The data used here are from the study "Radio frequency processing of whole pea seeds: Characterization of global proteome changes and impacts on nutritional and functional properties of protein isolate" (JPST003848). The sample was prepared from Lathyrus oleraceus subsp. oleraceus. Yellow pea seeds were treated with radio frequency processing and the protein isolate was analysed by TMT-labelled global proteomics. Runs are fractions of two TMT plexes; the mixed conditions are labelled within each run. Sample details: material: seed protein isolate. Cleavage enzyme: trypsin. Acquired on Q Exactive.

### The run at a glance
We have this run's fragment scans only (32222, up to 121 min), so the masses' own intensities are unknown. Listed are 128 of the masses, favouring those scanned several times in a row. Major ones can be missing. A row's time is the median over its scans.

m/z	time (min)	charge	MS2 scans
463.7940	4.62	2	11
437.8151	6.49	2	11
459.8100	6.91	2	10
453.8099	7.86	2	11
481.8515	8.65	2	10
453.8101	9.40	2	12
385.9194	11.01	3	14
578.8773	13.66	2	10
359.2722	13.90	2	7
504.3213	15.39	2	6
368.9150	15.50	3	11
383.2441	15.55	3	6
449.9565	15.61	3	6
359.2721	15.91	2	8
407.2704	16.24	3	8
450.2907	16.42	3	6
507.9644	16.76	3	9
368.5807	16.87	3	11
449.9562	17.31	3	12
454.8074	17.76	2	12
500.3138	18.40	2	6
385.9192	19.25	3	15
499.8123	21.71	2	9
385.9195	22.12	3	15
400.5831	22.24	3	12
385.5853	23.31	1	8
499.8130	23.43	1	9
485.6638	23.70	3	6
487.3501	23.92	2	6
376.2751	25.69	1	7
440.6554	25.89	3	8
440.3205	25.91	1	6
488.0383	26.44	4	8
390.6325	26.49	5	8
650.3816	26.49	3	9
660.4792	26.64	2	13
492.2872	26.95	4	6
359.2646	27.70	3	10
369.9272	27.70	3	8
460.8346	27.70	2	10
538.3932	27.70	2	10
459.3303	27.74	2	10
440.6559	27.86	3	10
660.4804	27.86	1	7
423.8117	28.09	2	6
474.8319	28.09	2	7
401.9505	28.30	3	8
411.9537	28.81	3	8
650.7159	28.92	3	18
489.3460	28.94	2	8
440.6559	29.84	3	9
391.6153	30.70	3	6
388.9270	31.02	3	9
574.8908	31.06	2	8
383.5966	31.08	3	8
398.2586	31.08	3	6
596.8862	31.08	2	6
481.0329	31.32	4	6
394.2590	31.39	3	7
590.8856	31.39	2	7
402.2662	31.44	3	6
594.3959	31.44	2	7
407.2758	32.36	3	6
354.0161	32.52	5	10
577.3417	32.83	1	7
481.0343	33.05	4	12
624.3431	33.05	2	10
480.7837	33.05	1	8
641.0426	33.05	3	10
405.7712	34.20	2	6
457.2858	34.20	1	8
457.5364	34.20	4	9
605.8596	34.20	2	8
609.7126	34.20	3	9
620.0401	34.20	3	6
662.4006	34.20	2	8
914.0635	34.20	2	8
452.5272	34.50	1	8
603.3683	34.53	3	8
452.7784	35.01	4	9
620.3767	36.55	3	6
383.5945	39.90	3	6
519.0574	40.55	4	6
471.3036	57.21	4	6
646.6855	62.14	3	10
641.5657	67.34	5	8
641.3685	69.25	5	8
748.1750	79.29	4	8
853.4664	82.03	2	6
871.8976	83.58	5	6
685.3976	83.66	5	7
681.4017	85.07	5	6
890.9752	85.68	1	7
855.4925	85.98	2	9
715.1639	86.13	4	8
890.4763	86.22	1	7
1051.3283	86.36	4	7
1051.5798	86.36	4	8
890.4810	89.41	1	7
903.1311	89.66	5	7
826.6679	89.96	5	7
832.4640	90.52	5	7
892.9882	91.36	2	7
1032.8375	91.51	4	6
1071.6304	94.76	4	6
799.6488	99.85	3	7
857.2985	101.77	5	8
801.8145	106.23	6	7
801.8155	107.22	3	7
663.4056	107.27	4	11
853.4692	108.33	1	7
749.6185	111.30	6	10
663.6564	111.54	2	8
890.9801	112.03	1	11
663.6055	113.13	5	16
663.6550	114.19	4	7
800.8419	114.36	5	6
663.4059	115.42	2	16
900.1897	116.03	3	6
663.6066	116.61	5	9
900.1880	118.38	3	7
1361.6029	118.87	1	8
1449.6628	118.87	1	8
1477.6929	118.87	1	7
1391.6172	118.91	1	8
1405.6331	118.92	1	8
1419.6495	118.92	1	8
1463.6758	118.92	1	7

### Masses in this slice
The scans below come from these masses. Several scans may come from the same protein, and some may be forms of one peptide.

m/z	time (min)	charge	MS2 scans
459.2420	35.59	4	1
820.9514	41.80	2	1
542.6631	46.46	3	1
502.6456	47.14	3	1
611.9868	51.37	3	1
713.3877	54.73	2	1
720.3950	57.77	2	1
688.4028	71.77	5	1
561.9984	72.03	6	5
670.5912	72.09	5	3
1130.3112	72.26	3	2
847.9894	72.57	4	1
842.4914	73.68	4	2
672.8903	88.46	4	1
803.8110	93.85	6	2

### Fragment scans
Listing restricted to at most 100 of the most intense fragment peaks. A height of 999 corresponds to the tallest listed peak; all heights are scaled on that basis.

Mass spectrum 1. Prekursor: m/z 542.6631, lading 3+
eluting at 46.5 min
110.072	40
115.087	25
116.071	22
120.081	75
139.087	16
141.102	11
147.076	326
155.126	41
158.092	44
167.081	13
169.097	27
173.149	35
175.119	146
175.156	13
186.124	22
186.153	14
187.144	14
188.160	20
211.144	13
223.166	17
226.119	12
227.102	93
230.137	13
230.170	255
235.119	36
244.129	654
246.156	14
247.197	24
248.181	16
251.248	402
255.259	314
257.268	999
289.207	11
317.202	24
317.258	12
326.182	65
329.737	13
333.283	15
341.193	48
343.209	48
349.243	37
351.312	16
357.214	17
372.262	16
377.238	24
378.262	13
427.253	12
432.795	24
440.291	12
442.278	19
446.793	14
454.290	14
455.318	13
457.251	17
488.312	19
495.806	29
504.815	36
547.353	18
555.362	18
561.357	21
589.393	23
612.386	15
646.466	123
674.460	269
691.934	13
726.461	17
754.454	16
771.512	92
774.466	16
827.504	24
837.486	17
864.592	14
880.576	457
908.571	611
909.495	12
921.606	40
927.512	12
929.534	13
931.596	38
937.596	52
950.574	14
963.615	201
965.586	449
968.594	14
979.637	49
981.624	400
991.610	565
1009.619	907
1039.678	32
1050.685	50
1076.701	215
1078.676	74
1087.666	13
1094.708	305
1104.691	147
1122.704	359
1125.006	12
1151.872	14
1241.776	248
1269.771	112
Identified fragments: y1 = 147.076, y2 = 244.129, y3 = 357.214, b1 = 317.202, b2 = 674.460, b3 = 771.512, b4 = 908.571, b5 = 1009.619, b6 = 1122.704, b7 = 1269.771, b8++ = 691.934, y2-H2O = 226.119, y2-NH3 = 227.102, b5-H2O = 991.610, b6-H2O = 1104.691, a1 = 289.207, a2 = 646.466, a4 = 880.576, a5 = 981.624, a6 = 1094.708, a7 = 1241.776, int. LP = 211.144, int. PH = 235.119, int. K[TMT6plex]P = 455.318, imm H = 110.072, imm F = 120.081, intact tag = 230.170
Peptide matches:
1) [TMT6plex]-SK[TMT6plex]PHTIFLPQ, about even, 50%
2) [TMT6plex]-SK[TMT6plex]PHTLFLPQ, about even, 50%
I/L variants: identical fragment masses.
From: Vicilin (P13918)

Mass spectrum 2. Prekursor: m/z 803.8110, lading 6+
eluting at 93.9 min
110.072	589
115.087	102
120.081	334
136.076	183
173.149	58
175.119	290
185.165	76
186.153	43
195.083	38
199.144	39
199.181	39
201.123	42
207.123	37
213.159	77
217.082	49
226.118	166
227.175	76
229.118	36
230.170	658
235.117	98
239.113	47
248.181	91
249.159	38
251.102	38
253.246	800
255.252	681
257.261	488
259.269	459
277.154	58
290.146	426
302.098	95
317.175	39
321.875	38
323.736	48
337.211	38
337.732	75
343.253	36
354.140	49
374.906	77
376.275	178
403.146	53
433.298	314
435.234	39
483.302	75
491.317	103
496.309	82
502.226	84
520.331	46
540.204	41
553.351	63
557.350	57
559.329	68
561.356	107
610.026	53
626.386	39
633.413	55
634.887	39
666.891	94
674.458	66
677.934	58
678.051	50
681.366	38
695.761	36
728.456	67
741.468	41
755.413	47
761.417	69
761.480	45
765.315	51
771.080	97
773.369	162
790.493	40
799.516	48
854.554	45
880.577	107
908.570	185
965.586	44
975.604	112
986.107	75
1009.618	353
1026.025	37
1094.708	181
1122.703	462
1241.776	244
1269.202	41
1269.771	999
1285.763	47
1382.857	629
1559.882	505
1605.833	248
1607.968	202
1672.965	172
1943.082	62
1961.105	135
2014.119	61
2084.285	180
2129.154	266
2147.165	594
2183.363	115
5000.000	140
Identified fragments: y1 = 175.119, y2 = 290.146, y4 = 502.226, y9 = 1285.763, y14++ = 986.107, y15 = 2084.285, y16 = 2183.363, y16+++ = 728.456, y17+++ = 761.480, b2 = 674.458, b2++ = 337.732, b4 = 908.570, b5 = 1009.618, b5+++ = 337.211, b6 = 1122.703, b6+++ = 374.906, b7 = 1269.771, b8 = 1382.857, b10 = 1607.968, b13 = 1961.105, b14+++ = 678.051, b15 = 2147.165, b5-H2O++ = 496.309, b7-H2O++ = 626.386, b13-H2O = 1943.082, b14-H2O = 2014.119, b15-H2O = 2129.154, a4 = 880.577, a6 = 1094.708, a7 = 1241.776, int. LV-CO = 185.165, int. VV = 199.144, int. IL-CO = 199.181, int. LS = 201.123, int. PH-CO = 207.123, int. LV = 213.159, int. TD = 217.082, int. PQ = 226.118, int. IL = 227.175, int. PH = 235.117, int. HT = 239.113, int. YI-CO = 249.159, int. YI = 277.154, int. DAD = 302.098, int. HTD = 354.140, int. TDAD = 403.146, imm H = 110.072, imm F = 120.081, imm Y = 136.076, intact tag = 230.170
Peptide matches:
1) [TMT6plex]-SK[TMT6plex]PHTIFLPQHTDADYILVVLSGK[TMT6plex]AILTVLK[TMT6plex]PDDR, almost certain, 99%
From: Vicilin (P13918)

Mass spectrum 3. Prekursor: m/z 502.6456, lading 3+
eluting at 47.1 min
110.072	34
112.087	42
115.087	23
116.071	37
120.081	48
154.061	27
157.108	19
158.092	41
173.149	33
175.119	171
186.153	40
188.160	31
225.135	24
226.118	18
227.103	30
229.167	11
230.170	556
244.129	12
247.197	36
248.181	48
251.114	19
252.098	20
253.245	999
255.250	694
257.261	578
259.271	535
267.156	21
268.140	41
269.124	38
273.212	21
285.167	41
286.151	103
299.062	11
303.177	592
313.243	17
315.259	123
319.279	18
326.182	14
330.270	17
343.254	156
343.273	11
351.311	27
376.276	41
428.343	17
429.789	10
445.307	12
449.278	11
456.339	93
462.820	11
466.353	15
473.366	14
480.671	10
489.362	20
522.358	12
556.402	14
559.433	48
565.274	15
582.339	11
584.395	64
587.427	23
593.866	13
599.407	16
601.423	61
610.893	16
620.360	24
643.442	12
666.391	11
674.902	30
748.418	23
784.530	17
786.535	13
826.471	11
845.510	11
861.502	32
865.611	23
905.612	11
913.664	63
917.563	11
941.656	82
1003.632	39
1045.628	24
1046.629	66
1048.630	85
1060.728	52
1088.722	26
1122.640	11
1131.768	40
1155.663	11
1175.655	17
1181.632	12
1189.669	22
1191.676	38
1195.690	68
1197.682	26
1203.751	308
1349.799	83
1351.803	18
Identified fragments: y1 = 175.119, y2 = 303.177, y4 = 565.274, y7++ = 582.339, b1 = 343.254, b2 = 456.339, b3 = 584.395, b4 = 941.656, b5 = 1088.722, b6 = 1203.751, y1-H2O = 157.108, y1-NH3 = 158.092, y2-H2O = 285.167, y2-NH3 = 286.151, b4-NH3++ = 462.820, b6-NH3++ = 593.866, a1 = 315.259, a2 = 428.343, a3 = 556.402, a4 = 913.664, a5 = 1060.728, int. LQK[TMT6plex] = 599.407, int. K[TMT6plex]FD = 620.360, int. QK[TMT6plex]FD = 748.418, imm R-NH3 = 112.087, imm F = 120.081, intact tag = 230.170
Peptide matches:
1) [TMT6plex]-LLQK[TMT6plex]FDQR, almost certain, 99%
From: Vicilin (P13918)

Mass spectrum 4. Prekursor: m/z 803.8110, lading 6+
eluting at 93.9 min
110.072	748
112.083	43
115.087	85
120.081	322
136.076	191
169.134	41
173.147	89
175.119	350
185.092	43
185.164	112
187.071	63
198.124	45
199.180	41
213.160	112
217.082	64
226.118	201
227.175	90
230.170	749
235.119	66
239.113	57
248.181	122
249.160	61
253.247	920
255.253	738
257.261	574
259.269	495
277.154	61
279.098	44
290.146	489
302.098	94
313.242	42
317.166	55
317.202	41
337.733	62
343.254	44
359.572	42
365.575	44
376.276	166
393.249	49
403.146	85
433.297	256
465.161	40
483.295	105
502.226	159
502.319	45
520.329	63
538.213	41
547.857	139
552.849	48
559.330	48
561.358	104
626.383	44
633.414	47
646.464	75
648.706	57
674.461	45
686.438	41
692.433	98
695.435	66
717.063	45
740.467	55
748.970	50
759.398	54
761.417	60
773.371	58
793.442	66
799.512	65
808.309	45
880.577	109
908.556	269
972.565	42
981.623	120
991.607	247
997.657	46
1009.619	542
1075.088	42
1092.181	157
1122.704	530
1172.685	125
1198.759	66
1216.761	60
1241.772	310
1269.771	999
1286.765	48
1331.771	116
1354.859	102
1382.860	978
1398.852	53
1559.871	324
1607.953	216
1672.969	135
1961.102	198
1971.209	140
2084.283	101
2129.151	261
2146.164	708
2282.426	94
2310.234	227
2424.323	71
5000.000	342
Same precursor as scan 2 and at about the same time. Shared peaks include that scan's b6, b7, b8, b13, y1, y2, y4 and y15.
Identified fragments: y1 = 175.119, y2 = 290.146, y4 = 502.226, y6 = 972.565, y8 = 1172.685, y10 = 1398.852, y14 = 1971.209, y15 = 2084.283, y15+++ = 695.435, y16++ = 1092.181, y17 = 2282.426, b1 = 317.202, b2 = 674.461, b2++ = 337.733, b5 = 1009.619, b6 = 1122.704, b7 = 1269.771, b8 = 1382.860, b13 = 1961.102, b16 = 2310.234, b5-H2O = 991.607, b6-H2O++ = 552.849, b7-H2O++ = 626.383, b15-H2O = 2129.151, a2 = 646.464, a5 = 981.623, a7 = 1241.772, a8 = 1354.859, int. LV-CO = 185.164, int. DA = 187.071, int. PQ-CO = 198.124, int. IL-CO = 199.180, int. LV = 213.160, int. TD = 217.082, int. PQ = 226.118, int. IL = 227.175, int. PH = 235.119, int. HT = 239.113, int. YI-CO = 249.160, int. YI = 277.154, int. DY = 279.098, int. DAD = 302.098, int. TDAD = 403.146, int. DADY = 465.161, int. SGK[TMT6plex] = 502.319, imm H = 110.072, imm F = 120.081, imm Y = 136.076, intact tag = 230.170
Peptide matches:
1) [TMT6plex]-SK[TMT6plex]PHTIFLPQHTDADYILVVLSGK[TMT6plex]AILTVLK[TMT6plex]PDDR, almost certain, 99%
From: Vicilin (P13918)

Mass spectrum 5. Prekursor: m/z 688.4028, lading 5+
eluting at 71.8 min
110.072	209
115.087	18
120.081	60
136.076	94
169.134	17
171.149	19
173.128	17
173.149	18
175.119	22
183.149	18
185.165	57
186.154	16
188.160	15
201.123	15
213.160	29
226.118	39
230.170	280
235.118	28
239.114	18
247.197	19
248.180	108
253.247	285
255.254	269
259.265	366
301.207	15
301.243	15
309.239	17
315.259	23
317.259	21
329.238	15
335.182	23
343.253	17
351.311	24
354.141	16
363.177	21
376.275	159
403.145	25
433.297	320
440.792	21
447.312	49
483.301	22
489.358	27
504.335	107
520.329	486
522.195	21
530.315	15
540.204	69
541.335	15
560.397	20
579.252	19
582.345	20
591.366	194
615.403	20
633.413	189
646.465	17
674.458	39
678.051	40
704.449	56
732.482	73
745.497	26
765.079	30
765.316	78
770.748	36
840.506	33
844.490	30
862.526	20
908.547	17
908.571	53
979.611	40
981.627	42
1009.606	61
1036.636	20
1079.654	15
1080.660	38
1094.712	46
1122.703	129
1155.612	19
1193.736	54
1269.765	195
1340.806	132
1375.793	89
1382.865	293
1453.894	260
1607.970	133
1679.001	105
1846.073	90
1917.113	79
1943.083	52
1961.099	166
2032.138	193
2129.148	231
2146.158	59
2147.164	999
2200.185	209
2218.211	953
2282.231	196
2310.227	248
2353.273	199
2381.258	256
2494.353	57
Compared with scan 2, the neutral mass is about 1379.84 Da lighter. The peaks in common include scan 2's b4, b6, b7, b8, b10, b13, b14+++ and b15. Shifted by that mass: that scan's y15 to 704.449 (y5 here).
Identified fragments: y2 = 447.312, y3 = 504.335, y4 = 591.366, y5 = 704.449, b2 = 674.458, b4 = 908.571, b6 = 1122.703, b7 = 1269.765, b8 = 1382.865, b10 = 1607.970, b11+++ = 582.345, b12 = 1846.073, b13 = 1961.099, b14 = 2032.138, b14+++ = 678.051, b15 = 2147.164, b16 = 2310.227, b16++ = 1155.612, b16+++ = 770.748, b13-H2O = 1943.083, b15-H2O = 2129.148, a2 = 646.465, a6 = 1094.712, a16 = 2282.231, int. HTD = 354.141, int. PQH = 363.177, int. TDAD = 403.145, int. PQHTD = 579.252, int. LSGK[TMT6plex] = 615.403, imm H = 110.072, imm F = 120.081, imm Y = 136.076, intact tag = 230.170
Peptide matches:
1) [TMT6plex]-SK[TMT6plex]PHTIFLPQHTDADYILVVLSGK[TMT6plex]A, almost certain, 99%
From: Vicilin (P13918)

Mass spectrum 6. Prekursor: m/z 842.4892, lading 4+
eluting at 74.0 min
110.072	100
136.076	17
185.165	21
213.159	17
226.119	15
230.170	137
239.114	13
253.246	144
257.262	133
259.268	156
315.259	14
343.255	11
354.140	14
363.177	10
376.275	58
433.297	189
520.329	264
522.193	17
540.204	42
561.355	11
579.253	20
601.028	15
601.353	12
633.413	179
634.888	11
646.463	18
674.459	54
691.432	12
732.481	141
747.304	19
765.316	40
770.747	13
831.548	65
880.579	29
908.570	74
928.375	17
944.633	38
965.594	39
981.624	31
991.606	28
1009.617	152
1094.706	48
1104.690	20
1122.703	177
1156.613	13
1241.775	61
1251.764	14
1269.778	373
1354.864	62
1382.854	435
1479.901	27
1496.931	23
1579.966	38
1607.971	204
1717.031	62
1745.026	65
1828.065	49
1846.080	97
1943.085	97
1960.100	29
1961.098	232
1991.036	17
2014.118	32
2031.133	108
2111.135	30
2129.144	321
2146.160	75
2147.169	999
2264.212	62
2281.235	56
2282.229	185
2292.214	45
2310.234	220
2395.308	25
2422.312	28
Compared with scan 5, the neutral mass is about 71.05 Da lighter. Shared peaks include scan 5's b7, b8, b10, b12, b13, b15, b16 and b16+++. Shifted by that mass: that scan's y4 to 520.329 (y3 here), y5 to 633.413 (y4 here).
Identified fragments: y1 = 376.275, y2 = 433.297, y3 = 520.329, y4 = 633.413, y5 = 732.481, y6 = 831.548, y7 = 944.633, b2 = 674.459, b4 = 908.570, b5 = 1009.617, b6 = 1122.703, b7 = 1269.778, b8 = 1382.854, b9 = 1479.901, b10 = 1607.971, b11 = 1745.026, b12 = 1846.080, b13 = 1961.098, b15 = 2147.169, b16 = 2310.234, b16+++ = 770.747, b5-H2O = 991.606, b6-H2O = 1104.690, b7-H2O = 1251.764, b12-H2O = 1828.065, b13-H2O = 1943.085, b14-H2O = 2014.118, b15-H2O = 2129.144, b16-H2O = 2292.214, a2 = 646.463, a4 = 880.579, a5 = 981.624, a6 = 1094.706, a7 = 1241.775, a8 = 1354.864, a10 = 1579.966, a11 = 1717.031, a16 = 2282.229, int. LV-CO = 185.165, int. LV = 213.159, int. PQ = 226.119, int. HT = 239.114, int. HTD = 354.140, int. PQH = 363.177, int. PQHTD = 579.253, imm H = 110.072, imm Y = 136.076, intact tag = 230.170
Peptide matches:
1) [TMT6plex]-SK[TMT6plex]PHTIFLPQHTDADYILVVLSGK[TMT6plex], almost certain, 99%
From: Vicilin (P13918)

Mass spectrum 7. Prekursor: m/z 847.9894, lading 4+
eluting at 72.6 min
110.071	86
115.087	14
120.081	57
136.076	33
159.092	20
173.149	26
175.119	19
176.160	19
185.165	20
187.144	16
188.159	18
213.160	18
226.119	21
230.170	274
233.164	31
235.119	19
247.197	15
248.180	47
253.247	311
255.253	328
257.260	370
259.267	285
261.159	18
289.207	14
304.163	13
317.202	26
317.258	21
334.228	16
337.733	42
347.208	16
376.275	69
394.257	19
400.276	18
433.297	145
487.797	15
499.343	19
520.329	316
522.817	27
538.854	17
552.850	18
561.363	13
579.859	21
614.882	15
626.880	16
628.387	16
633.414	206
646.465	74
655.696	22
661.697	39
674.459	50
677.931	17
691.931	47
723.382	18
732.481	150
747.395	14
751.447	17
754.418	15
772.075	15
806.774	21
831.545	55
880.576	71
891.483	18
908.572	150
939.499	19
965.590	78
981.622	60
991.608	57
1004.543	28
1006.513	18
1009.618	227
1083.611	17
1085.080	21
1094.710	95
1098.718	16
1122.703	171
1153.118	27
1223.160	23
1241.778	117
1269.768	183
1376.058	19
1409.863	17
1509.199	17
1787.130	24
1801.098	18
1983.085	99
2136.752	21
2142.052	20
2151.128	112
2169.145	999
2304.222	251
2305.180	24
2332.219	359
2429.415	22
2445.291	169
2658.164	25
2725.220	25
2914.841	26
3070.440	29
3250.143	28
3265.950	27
Relative to scan 6, this peptide measures about 22.00 Da heavier. Shared peaks include scan 6's b6, b7, y1, y2, y3, y4, y5 and y6. Shifted by that mass: that scan's b13 to 1983.085, b15 to 2169.145, b16 to 2332.219.
Identified fragments: y1 = 376.275, y2 = 433.297, y3 = 520.329, y4 = 633.414, y5 = 732.481, y6 = 831.545, y14++ = 891.483, b1 = 317.202, b2 = 674.459, b2++ = 337.733, b4 = 908.572, b5 = 1009.618, b6 = 1122.703, b7 = 1269.768, b8++ = 691.931, b13 = 1983.085, b13+++ = 661.697, b15 = 2169.145, b15++ = 1085.080, b16 = 2332.219, b17 = 2445.291, b17++ = 1223.160, b5-H2O = 991.608, b6-H2O++ = 552.850, b7-NH3++ = 626.880, b15-H2O = 2151.128, a1 = 289.207, a2 = 646.465, a4 = 880.576, a5 = 981.622, a6 = 1094.710, a7 = 1241.778, a16 = 2304.222, int. LV-CO = 185.165, int. LV = 213.160, int. PQ = 226.119, int. IF-CO = 233.164, int. PH = 235.119, int. IF = 261.159, imm H = 110.071, imm F = 120.081, imm Y = 136.076, intact tag = 230.170
Peptide matches:
1) [TMT6plex]-SK[TMT6plex]PHTIFLPQHTDADYILVVLSGK[TMT6plex] + a sodium ion in place of a proton (+21.982 Da) (site open), highly likely, 90%
From: Vicilin (P13918)

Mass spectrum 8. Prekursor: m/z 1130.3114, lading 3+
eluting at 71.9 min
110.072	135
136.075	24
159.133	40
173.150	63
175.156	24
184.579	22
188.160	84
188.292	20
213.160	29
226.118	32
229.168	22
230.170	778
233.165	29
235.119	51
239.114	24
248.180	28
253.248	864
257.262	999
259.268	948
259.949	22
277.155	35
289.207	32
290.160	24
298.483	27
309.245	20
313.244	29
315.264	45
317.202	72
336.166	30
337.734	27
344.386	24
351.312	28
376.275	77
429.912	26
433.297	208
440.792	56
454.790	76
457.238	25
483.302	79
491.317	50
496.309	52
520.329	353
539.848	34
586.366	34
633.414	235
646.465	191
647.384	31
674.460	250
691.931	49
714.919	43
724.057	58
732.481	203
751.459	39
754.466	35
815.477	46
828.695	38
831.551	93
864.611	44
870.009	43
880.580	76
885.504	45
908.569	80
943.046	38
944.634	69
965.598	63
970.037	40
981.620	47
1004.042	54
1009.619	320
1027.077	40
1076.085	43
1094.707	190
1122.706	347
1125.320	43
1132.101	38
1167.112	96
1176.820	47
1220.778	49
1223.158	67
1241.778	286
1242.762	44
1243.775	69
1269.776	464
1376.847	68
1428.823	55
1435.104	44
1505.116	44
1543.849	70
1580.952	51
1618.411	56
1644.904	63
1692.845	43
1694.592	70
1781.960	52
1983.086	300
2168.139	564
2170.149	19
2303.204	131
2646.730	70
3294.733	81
The same neutral mass as scan 7, at another charge. A modification may sit on another residue here, which would move the fragments between the two sites. The peaks in common include that scan's b8++, b17++, y1, y2, y3, y4, y5 and y6.
Identified fragments: y1 = 376.275, y2 = 433.297, y3 = 520.329, y4 = 633.414, y5 = 732.481, y6 = 831.551, y7 = 944.634, y9 = 1220.778, y11 = 1428.823, y11++ = 714.919, y12 = 1543.849, y13 = 1644.904, y14 = 1781.960, y16++ = 1004.042, b1 = 317.202, b2 = 674.460, b2++ = 337.734, b4 = 908.569, b4++ = 454.790, b5 = 1009.619, b6 = 1122.706, b7 = 1269.776, b8++ = 691.931, b17++ = 1223.158, b5-H2O++ = 496.309, a1 = 289.207, a2 = 646.465, a4 = 880.580, a5 = 981.620, a6 = 1094.707, a7 = 1241.778, int. PHT = 336.166, imm H = 110.072, imm Y = 136.075, intact tag = 230.170
Peptide matches:
1) [TMT6plex]-SK[TMT6plex]PHTIFLPQHTDADYILVVLSGK[TMT6plex], carrying a sodium ion in place of a proton (+21.982 Da) at an undetermined site, highly likely, 90%
From: Vicilin (P13918)

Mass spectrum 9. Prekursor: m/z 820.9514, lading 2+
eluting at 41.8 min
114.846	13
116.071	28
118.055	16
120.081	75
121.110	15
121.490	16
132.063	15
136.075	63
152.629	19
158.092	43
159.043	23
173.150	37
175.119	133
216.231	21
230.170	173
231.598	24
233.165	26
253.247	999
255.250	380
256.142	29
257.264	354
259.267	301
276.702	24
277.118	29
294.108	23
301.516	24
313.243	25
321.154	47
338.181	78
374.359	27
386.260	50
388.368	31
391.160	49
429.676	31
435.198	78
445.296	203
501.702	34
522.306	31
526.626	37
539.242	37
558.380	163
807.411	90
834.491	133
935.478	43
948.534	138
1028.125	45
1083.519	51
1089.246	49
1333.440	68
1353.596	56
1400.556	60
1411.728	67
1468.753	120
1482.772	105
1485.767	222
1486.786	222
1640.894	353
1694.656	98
Identified fragments: y1 = 175.119, y2 = 338.181, y6 = 807.411, y8 = 1083.519, b2 = 445.296, b3 = 558.380, b5 = 834.491, b6 = 948.534, y1-NH3 = 158.092, y2-NH3 = 321.154, y3-NH3 = 435.198, b7-H2O++ = 522.306, precursor = 1640.894, int. FEN = 391.160, imm F = 120.081, imm Y = 136.075, intact tag = 230.170
Peptide matches:
1) SK[TMT6plex]IFENLQNYR, almost certain, 99%
From: Vicilin (P13918)

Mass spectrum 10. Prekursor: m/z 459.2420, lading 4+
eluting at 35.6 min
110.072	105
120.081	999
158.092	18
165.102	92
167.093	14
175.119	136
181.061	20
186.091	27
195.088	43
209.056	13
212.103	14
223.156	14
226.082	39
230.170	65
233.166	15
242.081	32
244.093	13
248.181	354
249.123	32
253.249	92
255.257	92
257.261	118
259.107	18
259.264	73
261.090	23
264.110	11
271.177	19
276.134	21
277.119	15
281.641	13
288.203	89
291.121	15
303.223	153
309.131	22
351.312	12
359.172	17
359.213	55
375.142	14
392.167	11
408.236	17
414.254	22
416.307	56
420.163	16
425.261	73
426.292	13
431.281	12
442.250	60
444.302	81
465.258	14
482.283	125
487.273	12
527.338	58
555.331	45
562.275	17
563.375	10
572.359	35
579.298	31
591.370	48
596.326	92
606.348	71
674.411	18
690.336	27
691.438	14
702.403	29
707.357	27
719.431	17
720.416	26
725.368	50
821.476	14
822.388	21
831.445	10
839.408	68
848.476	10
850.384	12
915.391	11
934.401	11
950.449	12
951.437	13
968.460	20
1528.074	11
Identified fragments: y1 = 175.119, y2 = 288.203, y3 = 425.261, y4 = 482.283, y5 = 596.326, y6 = 725.368, y7 = 839.408, y8 = 968.460, b3 = 606.348, b4 = 719.431, y1-NH3 = 158.092, y2-NH3 = 271.177, y3-NH3 = 408.236, y4-NH3 = 465.258, y5-NH3 = 579.298, y6-H2O = 707.357, y7-NH3 = 822.388, y8-H2O = 950.449, y8-NH3 = 951.437, b4-NH3 = 702.403, a4 = 691.438, int. GH-CO = 167.093, int. GH = 195.088, int. EN-H2O = 226.082, int. EN = 244.093, int. FE-CO = 249.123, int. FE-H2O = 259.107, int. FE = 277.119, int. NGH = 309.131, imm H = 110.072, imm F = 120.081, intact tag = 230.170
Peptide matches:
1) [TMT6plex]-FQTLFENENGHIR, almost certain, 99%
From: Vicilin (P13918)

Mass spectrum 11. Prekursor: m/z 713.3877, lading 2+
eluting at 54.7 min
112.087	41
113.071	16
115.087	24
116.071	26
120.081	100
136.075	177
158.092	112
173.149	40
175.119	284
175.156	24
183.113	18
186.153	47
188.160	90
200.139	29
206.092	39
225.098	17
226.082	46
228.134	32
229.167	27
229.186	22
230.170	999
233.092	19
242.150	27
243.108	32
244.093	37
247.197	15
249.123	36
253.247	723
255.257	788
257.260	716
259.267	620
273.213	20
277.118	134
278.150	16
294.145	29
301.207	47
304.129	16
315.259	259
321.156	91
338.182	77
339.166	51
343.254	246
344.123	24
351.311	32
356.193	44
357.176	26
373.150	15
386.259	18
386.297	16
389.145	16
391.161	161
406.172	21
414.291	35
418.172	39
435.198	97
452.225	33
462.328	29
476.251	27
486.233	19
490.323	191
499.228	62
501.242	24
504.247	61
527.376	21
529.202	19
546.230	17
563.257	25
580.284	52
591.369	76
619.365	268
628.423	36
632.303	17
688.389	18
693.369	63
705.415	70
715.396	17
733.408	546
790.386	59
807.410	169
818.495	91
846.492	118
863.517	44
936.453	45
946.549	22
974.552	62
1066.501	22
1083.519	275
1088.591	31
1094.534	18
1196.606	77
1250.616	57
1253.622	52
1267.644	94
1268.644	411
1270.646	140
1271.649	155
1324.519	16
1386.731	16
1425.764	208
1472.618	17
Identified fragments: y1 = 175.119, y2 = 338.182, y3 = 452.225, y4 = 580.284, y5 = 693.369, y6 = 807.410, y7 = 936.453, y8 = 1083.519, b1 = 343.254, b2 = 490.323, b3 = 619.365, b4 = 733.408, b5 = 846.492, b6 = 974.552, b7 = 1088.591, y1-NH3 = 158.092, y2-NH3 = 321.156, y3-NH3 = 435.198, y4-NH3 = 563.257, y6-NH3 = 790.386, y8-NH3 = 1066.501, b4-H2O = 715.396, a1 = 315.259, a2 = 462.328, a3 = 591.369, a4 = 705.415, a5 = 818.495, a6 = 946.549, precursor = 1425.764, int. ENL-H2O = 339.166, int. NLQ = 356.193, int. ENL = 357.176, int. FEN-H2O = 373.150, int. FEN = 391.161, int. QNY = 406.172, int. FENL = 504.247, imm R-NH3 = 112.087, imm F = 120.081, imm Y = 136.075, intact tag = 230.170
Peptide matches:
1) [TMT6plex]-IFENLQNYR, about even, 50%
2) [TMT6plex]-LFENLQNYR, about even, 50%
I/L variants: identical fragment masses.
From: Vicilin (P13918) (or a close relative)

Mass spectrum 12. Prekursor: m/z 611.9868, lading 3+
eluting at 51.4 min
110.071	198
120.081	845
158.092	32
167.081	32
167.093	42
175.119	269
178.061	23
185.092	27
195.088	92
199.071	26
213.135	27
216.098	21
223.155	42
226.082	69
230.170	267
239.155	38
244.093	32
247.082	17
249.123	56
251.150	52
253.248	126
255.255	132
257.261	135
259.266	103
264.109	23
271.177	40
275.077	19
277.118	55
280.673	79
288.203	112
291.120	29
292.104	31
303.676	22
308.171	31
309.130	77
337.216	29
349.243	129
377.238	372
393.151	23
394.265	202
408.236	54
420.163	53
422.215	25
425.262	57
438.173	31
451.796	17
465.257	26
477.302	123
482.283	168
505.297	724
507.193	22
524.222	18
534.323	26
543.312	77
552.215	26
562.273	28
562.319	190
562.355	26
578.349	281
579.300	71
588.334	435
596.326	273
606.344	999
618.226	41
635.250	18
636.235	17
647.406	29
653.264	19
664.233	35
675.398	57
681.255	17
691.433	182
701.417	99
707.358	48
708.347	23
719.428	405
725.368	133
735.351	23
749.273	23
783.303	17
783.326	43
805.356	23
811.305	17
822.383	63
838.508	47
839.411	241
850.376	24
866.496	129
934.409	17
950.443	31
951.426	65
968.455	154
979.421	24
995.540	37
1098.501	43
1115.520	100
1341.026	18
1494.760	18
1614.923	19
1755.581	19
Same neutral mass as scan 10, at another charge, but 16 min later. Shared peaks include that scan's y1, y2, y3, y4, y5, y6, y7 and y8.
Identified fragments: y1 = 175.119, y2 = 288.203, y3 = 425.262, y3++ = 213.135, y4 = 482.283, y5 = 596.326, y6 = 725.368, y7 = 839.411, y8 = 968.455, y9 = 1115.520, b1 = 377.238, b2 = 505.297, b3 = 606.344, b4 = 719.428, b5 = 866.496, b6 = 995.540, y1-NH3 = 158.092, y2-NH3 = 271.177, y3-NH3 = 408.236, y4-NH3 = 465.257, y5-NH3 = 579.300, y6-H2O = 707.358, y6-NH3 = 708.347, y7-NH3 = 822.383, y8-H2O = 950.443, y8-NH3 = 951.426, y9-NH3 = 1098.501, b3-H2O = 588.334, b4-H2O = 701.417, a1 = 349.243, a2 = 477.302, a3 = 578.349, a4 = 691.433, a5 = 838.508, int. GH-CO = 167.093, int. GH = 195.088, int. EN-CO = 216.098, int. HI-CO = 223.155, int. EN-H2O = 226.082, int. EN = 244.093, int. FE-CO = 249.123, int. HI = 251.150, int. FE = 277.118, int. GHI = 308.171, int. NGH = 309.130, int. NGHI = 422.215, int. ENGH = 438.173, imm H = 110.071, imm F = 120.081, intact tag = 230.170
Peptide matches:
1) [TMT6plex]-FQTLFENENGHIR, almost certain, 99%
From: Vicilin (P13918)

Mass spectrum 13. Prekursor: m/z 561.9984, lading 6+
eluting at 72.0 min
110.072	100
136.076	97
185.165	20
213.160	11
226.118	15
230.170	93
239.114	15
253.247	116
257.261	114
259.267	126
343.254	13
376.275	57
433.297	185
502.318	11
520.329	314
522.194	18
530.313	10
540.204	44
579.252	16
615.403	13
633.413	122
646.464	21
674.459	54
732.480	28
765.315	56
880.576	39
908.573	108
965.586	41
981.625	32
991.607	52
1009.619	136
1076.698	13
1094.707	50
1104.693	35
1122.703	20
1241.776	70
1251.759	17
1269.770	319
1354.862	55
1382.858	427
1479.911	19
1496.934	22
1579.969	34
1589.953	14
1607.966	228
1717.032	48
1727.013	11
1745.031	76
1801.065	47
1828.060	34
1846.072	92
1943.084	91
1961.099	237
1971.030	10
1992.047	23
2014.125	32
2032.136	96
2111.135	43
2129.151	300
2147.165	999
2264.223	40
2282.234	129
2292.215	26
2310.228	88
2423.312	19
Same neutral mass as scan 6, at another charge, but 2 min earlier. The peaks in common include that scan's b13, b15, b16, y1, y2, y3, y4 and y5.
Identified fragments: y1 = 376.275, y2 = 433.297, y3 = 520.329, y4 = 633.413, y5 = 732.480, b2 = 674.459, b4 = 908.573, b5 = 1009.619, b6 = 1122.703, b7 = 1269.770, b8 = 1382.858, b9 = 1479.911, b10 = 1607.966, b11 = 1745.031, b12 = 1846.072, b13 = 1961.099, b14 = 2032.136, b15 = 2147.165, b16 = 2310.228, b17 = 2423.312, y3-H2O = 502.318, y4-H2O = 615.403, b5-H2O = 991.607, b6-H2O = 1104.693, b7-H2O = 1251.759, b10-H2O = 1589.953, b11-H2O = 1727.013, b12-H2O = 1828.060, b13-H2O = 1943.084, b14-H2O = 2014.125, b15-H2O = 2129.151, b16-H2O = 2292.215, a2 = 646.464, a4 = 880.576, a5 = 981.625, a6 = 1094.707, a7 = 1241.776, a8 = 1354.862, a10 = 1579.969, a11 = 1717.032, a16 = 2282.234, int. LV-CO = 185.165, int. LV = 213.160, int. PQ = 226.118, int. HT = 239.114, int. PQHTD = 579.252, imm H = 110.072, imm Y = 136.076, intact tag = 230.170
Peptide matches:
1) [TMT6plex]-SK[TMT6plex]PHTIFLPQHTDADYILVVLSGK[TMT6plex], almost certain, 99%
From: Vicilin (P13918)

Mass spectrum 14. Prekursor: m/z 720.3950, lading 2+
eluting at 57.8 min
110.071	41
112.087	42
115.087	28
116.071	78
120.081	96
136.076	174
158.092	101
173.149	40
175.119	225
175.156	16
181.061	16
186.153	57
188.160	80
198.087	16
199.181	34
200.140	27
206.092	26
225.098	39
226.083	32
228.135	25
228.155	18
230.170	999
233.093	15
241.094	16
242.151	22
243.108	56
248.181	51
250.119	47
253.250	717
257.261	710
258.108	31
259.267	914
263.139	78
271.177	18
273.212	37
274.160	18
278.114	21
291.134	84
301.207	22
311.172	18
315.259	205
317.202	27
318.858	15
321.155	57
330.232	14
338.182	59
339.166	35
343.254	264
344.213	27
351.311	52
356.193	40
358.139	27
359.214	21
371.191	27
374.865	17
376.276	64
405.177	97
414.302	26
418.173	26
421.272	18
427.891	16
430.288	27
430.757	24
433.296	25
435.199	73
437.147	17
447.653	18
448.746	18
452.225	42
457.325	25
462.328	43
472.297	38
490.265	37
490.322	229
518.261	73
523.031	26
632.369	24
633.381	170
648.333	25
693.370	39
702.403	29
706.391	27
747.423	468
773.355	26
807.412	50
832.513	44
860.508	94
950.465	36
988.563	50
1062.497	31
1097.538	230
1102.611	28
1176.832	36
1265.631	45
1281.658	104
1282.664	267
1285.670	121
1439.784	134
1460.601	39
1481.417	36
Identified fragments: y1 = 175.119, y2 = 338.182, y3 = 452.225, y5 = 693.370, y6 = 807.412, y7 = 950.465, y8 = 1097.538, b1 = 343.254, b2 = 490.322, b3 = 633.381, b4 = 747.423, b5 = 860.508, b6 = 988.563, b7 = 1102.611, y1-NH3 = 158.092, y2-NH3 = 321.155, y3-NH3 = 435.199, a1 = 315.259, a2 = 462.328, a5 = 832.513, precursor = 1439.784, int. NLQ = 356.193, int. E[Methyl]NL = 371.191, int. FE[Methyl]N = 405.177, int. FE[Methyl]NL = 518.261, imm R-NH3 = 112.087, imm F = 120.081, imm Y = 136.076, intact tag = 230.170
Peptide matches:
1) [TMT6plex]-IFE[Methyl]NLQNYR, about even, 45%
2) [TMT6plex]-LFE[Methyl]NLQNYR, about even, 45%
I/L variants: identical fragment masses.
From: Vicilin (P13918) (or a close relative)

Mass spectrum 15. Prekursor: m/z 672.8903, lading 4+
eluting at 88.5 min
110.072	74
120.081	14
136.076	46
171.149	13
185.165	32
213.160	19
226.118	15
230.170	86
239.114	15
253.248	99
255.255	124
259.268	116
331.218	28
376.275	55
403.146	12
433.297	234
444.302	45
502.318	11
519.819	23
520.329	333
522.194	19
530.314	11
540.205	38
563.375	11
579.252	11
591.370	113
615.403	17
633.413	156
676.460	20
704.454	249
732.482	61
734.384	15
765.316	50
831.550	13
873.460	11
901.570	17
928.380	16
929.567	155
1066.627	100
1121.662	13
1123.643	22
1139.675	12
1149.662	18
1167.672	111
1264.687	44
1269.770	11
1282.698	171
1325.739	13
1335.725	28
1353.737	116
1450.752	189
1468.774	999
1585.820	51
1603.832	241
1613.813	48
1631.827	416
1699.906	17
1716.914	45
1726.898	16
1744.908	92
Compared with scan 6, the neutral mass is about 678.40 Da lighter. Shared peaks include scan 6's y1, y2, y3, y4, y5 and y6. Moved by the same mass: scan 6's b5 to 331.218 (b1 here), b6 to 444.302 (b2 here), b7 to 591.370 (b3 here), b8 to 704.454 (b4 here), b10 to 929.567 (b6 here).
Identified fragments: y1 = 376.275, y2 = 433.297, y3 = 520.329, y4 = 633.413, y5 = 732.482, y6 = 831.550, b1 = 331.218, b2 = 444.302, b3 = 591.370, b4 = 704.454, b6 = 929.567, b7 = 1066.627, b8 = 1167.672, b9 = 1282.698, b10 = 1353.737, b11 = 1468.774, b12 = 1631.827, b13 = 1744.908, y3-H2O = 502.318, y4-H2O = 615.403, b8-H2O = 1149.662, b9-H2O = 1264.687, b10-H2O = 1335.725, b11-H2O = 1450.752, b12-H2O = 1613.813, b13-H2O = 1726.898, a3 = 563.375, a4 = 676.460, a6 = 901.570, a8 = 1139.675, a10 = 1325.739, a12 = 1603.832, a13 = 1716.914, int. LV-CO = 185.165, int. LV = 213.160, int. PQ = 226.118, int. HT = 239.114, int. TDAD = 403.146, int. PQHTD = 579.252, imm H = 110.072, imm F = 120.081, imm Y = 136.076, intact tag = 230.170
Peptide matches:
1) [TMT6plex]-TIFLPQHTDADYILVVLSGK[TMT6plex], almost certain, 99%
From: Vicilin (P13918)

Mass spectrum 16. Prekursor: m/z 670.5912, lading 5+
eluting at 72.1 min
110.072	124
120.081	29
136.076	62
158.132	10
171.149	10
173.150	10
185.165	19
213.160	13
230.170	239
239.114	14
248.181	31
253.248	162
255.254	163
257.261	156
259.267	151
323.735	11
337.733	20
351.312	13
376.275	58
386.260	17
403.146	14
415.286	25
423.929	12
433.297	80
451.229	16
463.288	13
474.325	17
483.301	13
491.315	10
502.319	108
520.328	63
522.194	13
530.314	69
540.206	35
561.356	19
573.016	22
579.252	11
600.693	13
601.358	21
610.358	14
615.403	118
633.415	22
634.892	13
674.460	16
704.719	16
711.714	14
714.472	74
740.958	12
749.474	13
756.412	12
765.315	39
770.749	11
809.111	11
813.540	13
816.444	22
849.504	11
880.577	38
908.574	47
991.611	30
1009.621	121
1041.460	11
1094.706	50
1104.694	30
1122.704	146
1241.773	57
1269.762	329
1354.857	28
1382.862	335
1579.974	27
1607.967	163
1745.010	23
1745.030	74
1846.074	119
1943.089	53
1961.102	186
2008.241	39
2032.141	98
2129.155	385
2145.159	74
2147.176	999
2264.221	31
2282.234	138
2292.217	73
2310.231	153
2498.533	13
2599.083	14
Identified fragments: nothing assigned
Peptide matches: unidentified

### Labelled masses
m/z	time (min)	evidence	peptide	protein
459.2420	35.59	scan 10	[TMT6plex]-FQTLFENENGHIR	Vicilin (P13918)
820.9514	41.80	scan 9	SK[TMT6plex]IFENLQNYR	Vicilin (P13918)
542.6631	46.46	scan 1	[TMT6plex]-SK[TMT6plex]PHTIFLPQ (I or L uncertain)	Vicilin (P13918)
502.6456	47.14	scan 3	[TMT6plex]-LLQK[TMT6plex]FDQR	Vicilin (P13918)
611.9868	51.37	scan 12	[TMT6plex]-FQTLFENENGHIR	Vicilin (P13918)
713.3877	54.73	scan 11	[TMT6plex]-IFENLQNYR (I or L uncertain)	Vicilin (P13918) (or a close relative)
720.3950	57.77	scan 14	[TMT6plex]-IFE[Methyl]NLQNYR (I or L uncertain)	Vicilin (P13918) (or a close relative)
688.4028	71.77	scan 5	[TMT6plex]-SK[TMT6plex]PHTIFLPQHTDADYILVVLSGK[TMT6plex]A	Vicilin (P13918)
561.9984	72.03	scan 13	[TMT6plex]-SK[TMT6plex]PHTIFLPQHTDADYILVVLSGK[TMT6plex]	Vicilin (P13918)
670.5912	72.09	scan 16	no label	-
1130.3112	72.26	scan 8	[TMT6plex]-SK[TMT6plex]PHTIFLPQHTDADYILVVLSGK[TMT6plex] with a sodium ion in place of a proton (+21.982 Da); the site is not settled	Vicilin (P13918)
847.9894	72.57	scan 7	[TMT6plex]-SK[TMT6plex]PHTIFLPQHTDADYILVVLSGK[TMT6plex] with a sodium ion in place of a proton (+21.982 Da) (unlocalised)	Vicilin (P13918)
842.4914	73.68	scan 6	[TMT6plex]-SK[TMT6plex]PHTIFLPQHTDADYILVVLSGK[TMT6plex]	Vicilin (P13918)
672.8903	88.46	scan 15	[TMT6plex]-TIFLPQHTDADYILVVLSGK[TMT6plex]	Vicilin (P13918)
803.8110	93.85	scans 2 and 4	[TMT6plex]-SK[TMT6plex]PHTIFLPQHTDADYILVVLSGK[TMT6plex]AILTVLK[TMT6plex]PDDR	Vicilin (P13918)

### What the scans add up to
- Scans 1, 2, 3, 4, 5, 6, 7, 8, 9, 10, 11, 12, 13, 14 and 15: 9 peptides of Vicilin (P13918). These scans cover residues 43-74 and 80-114 of its 459 residues. 1 of the peptides could also come from a close relative.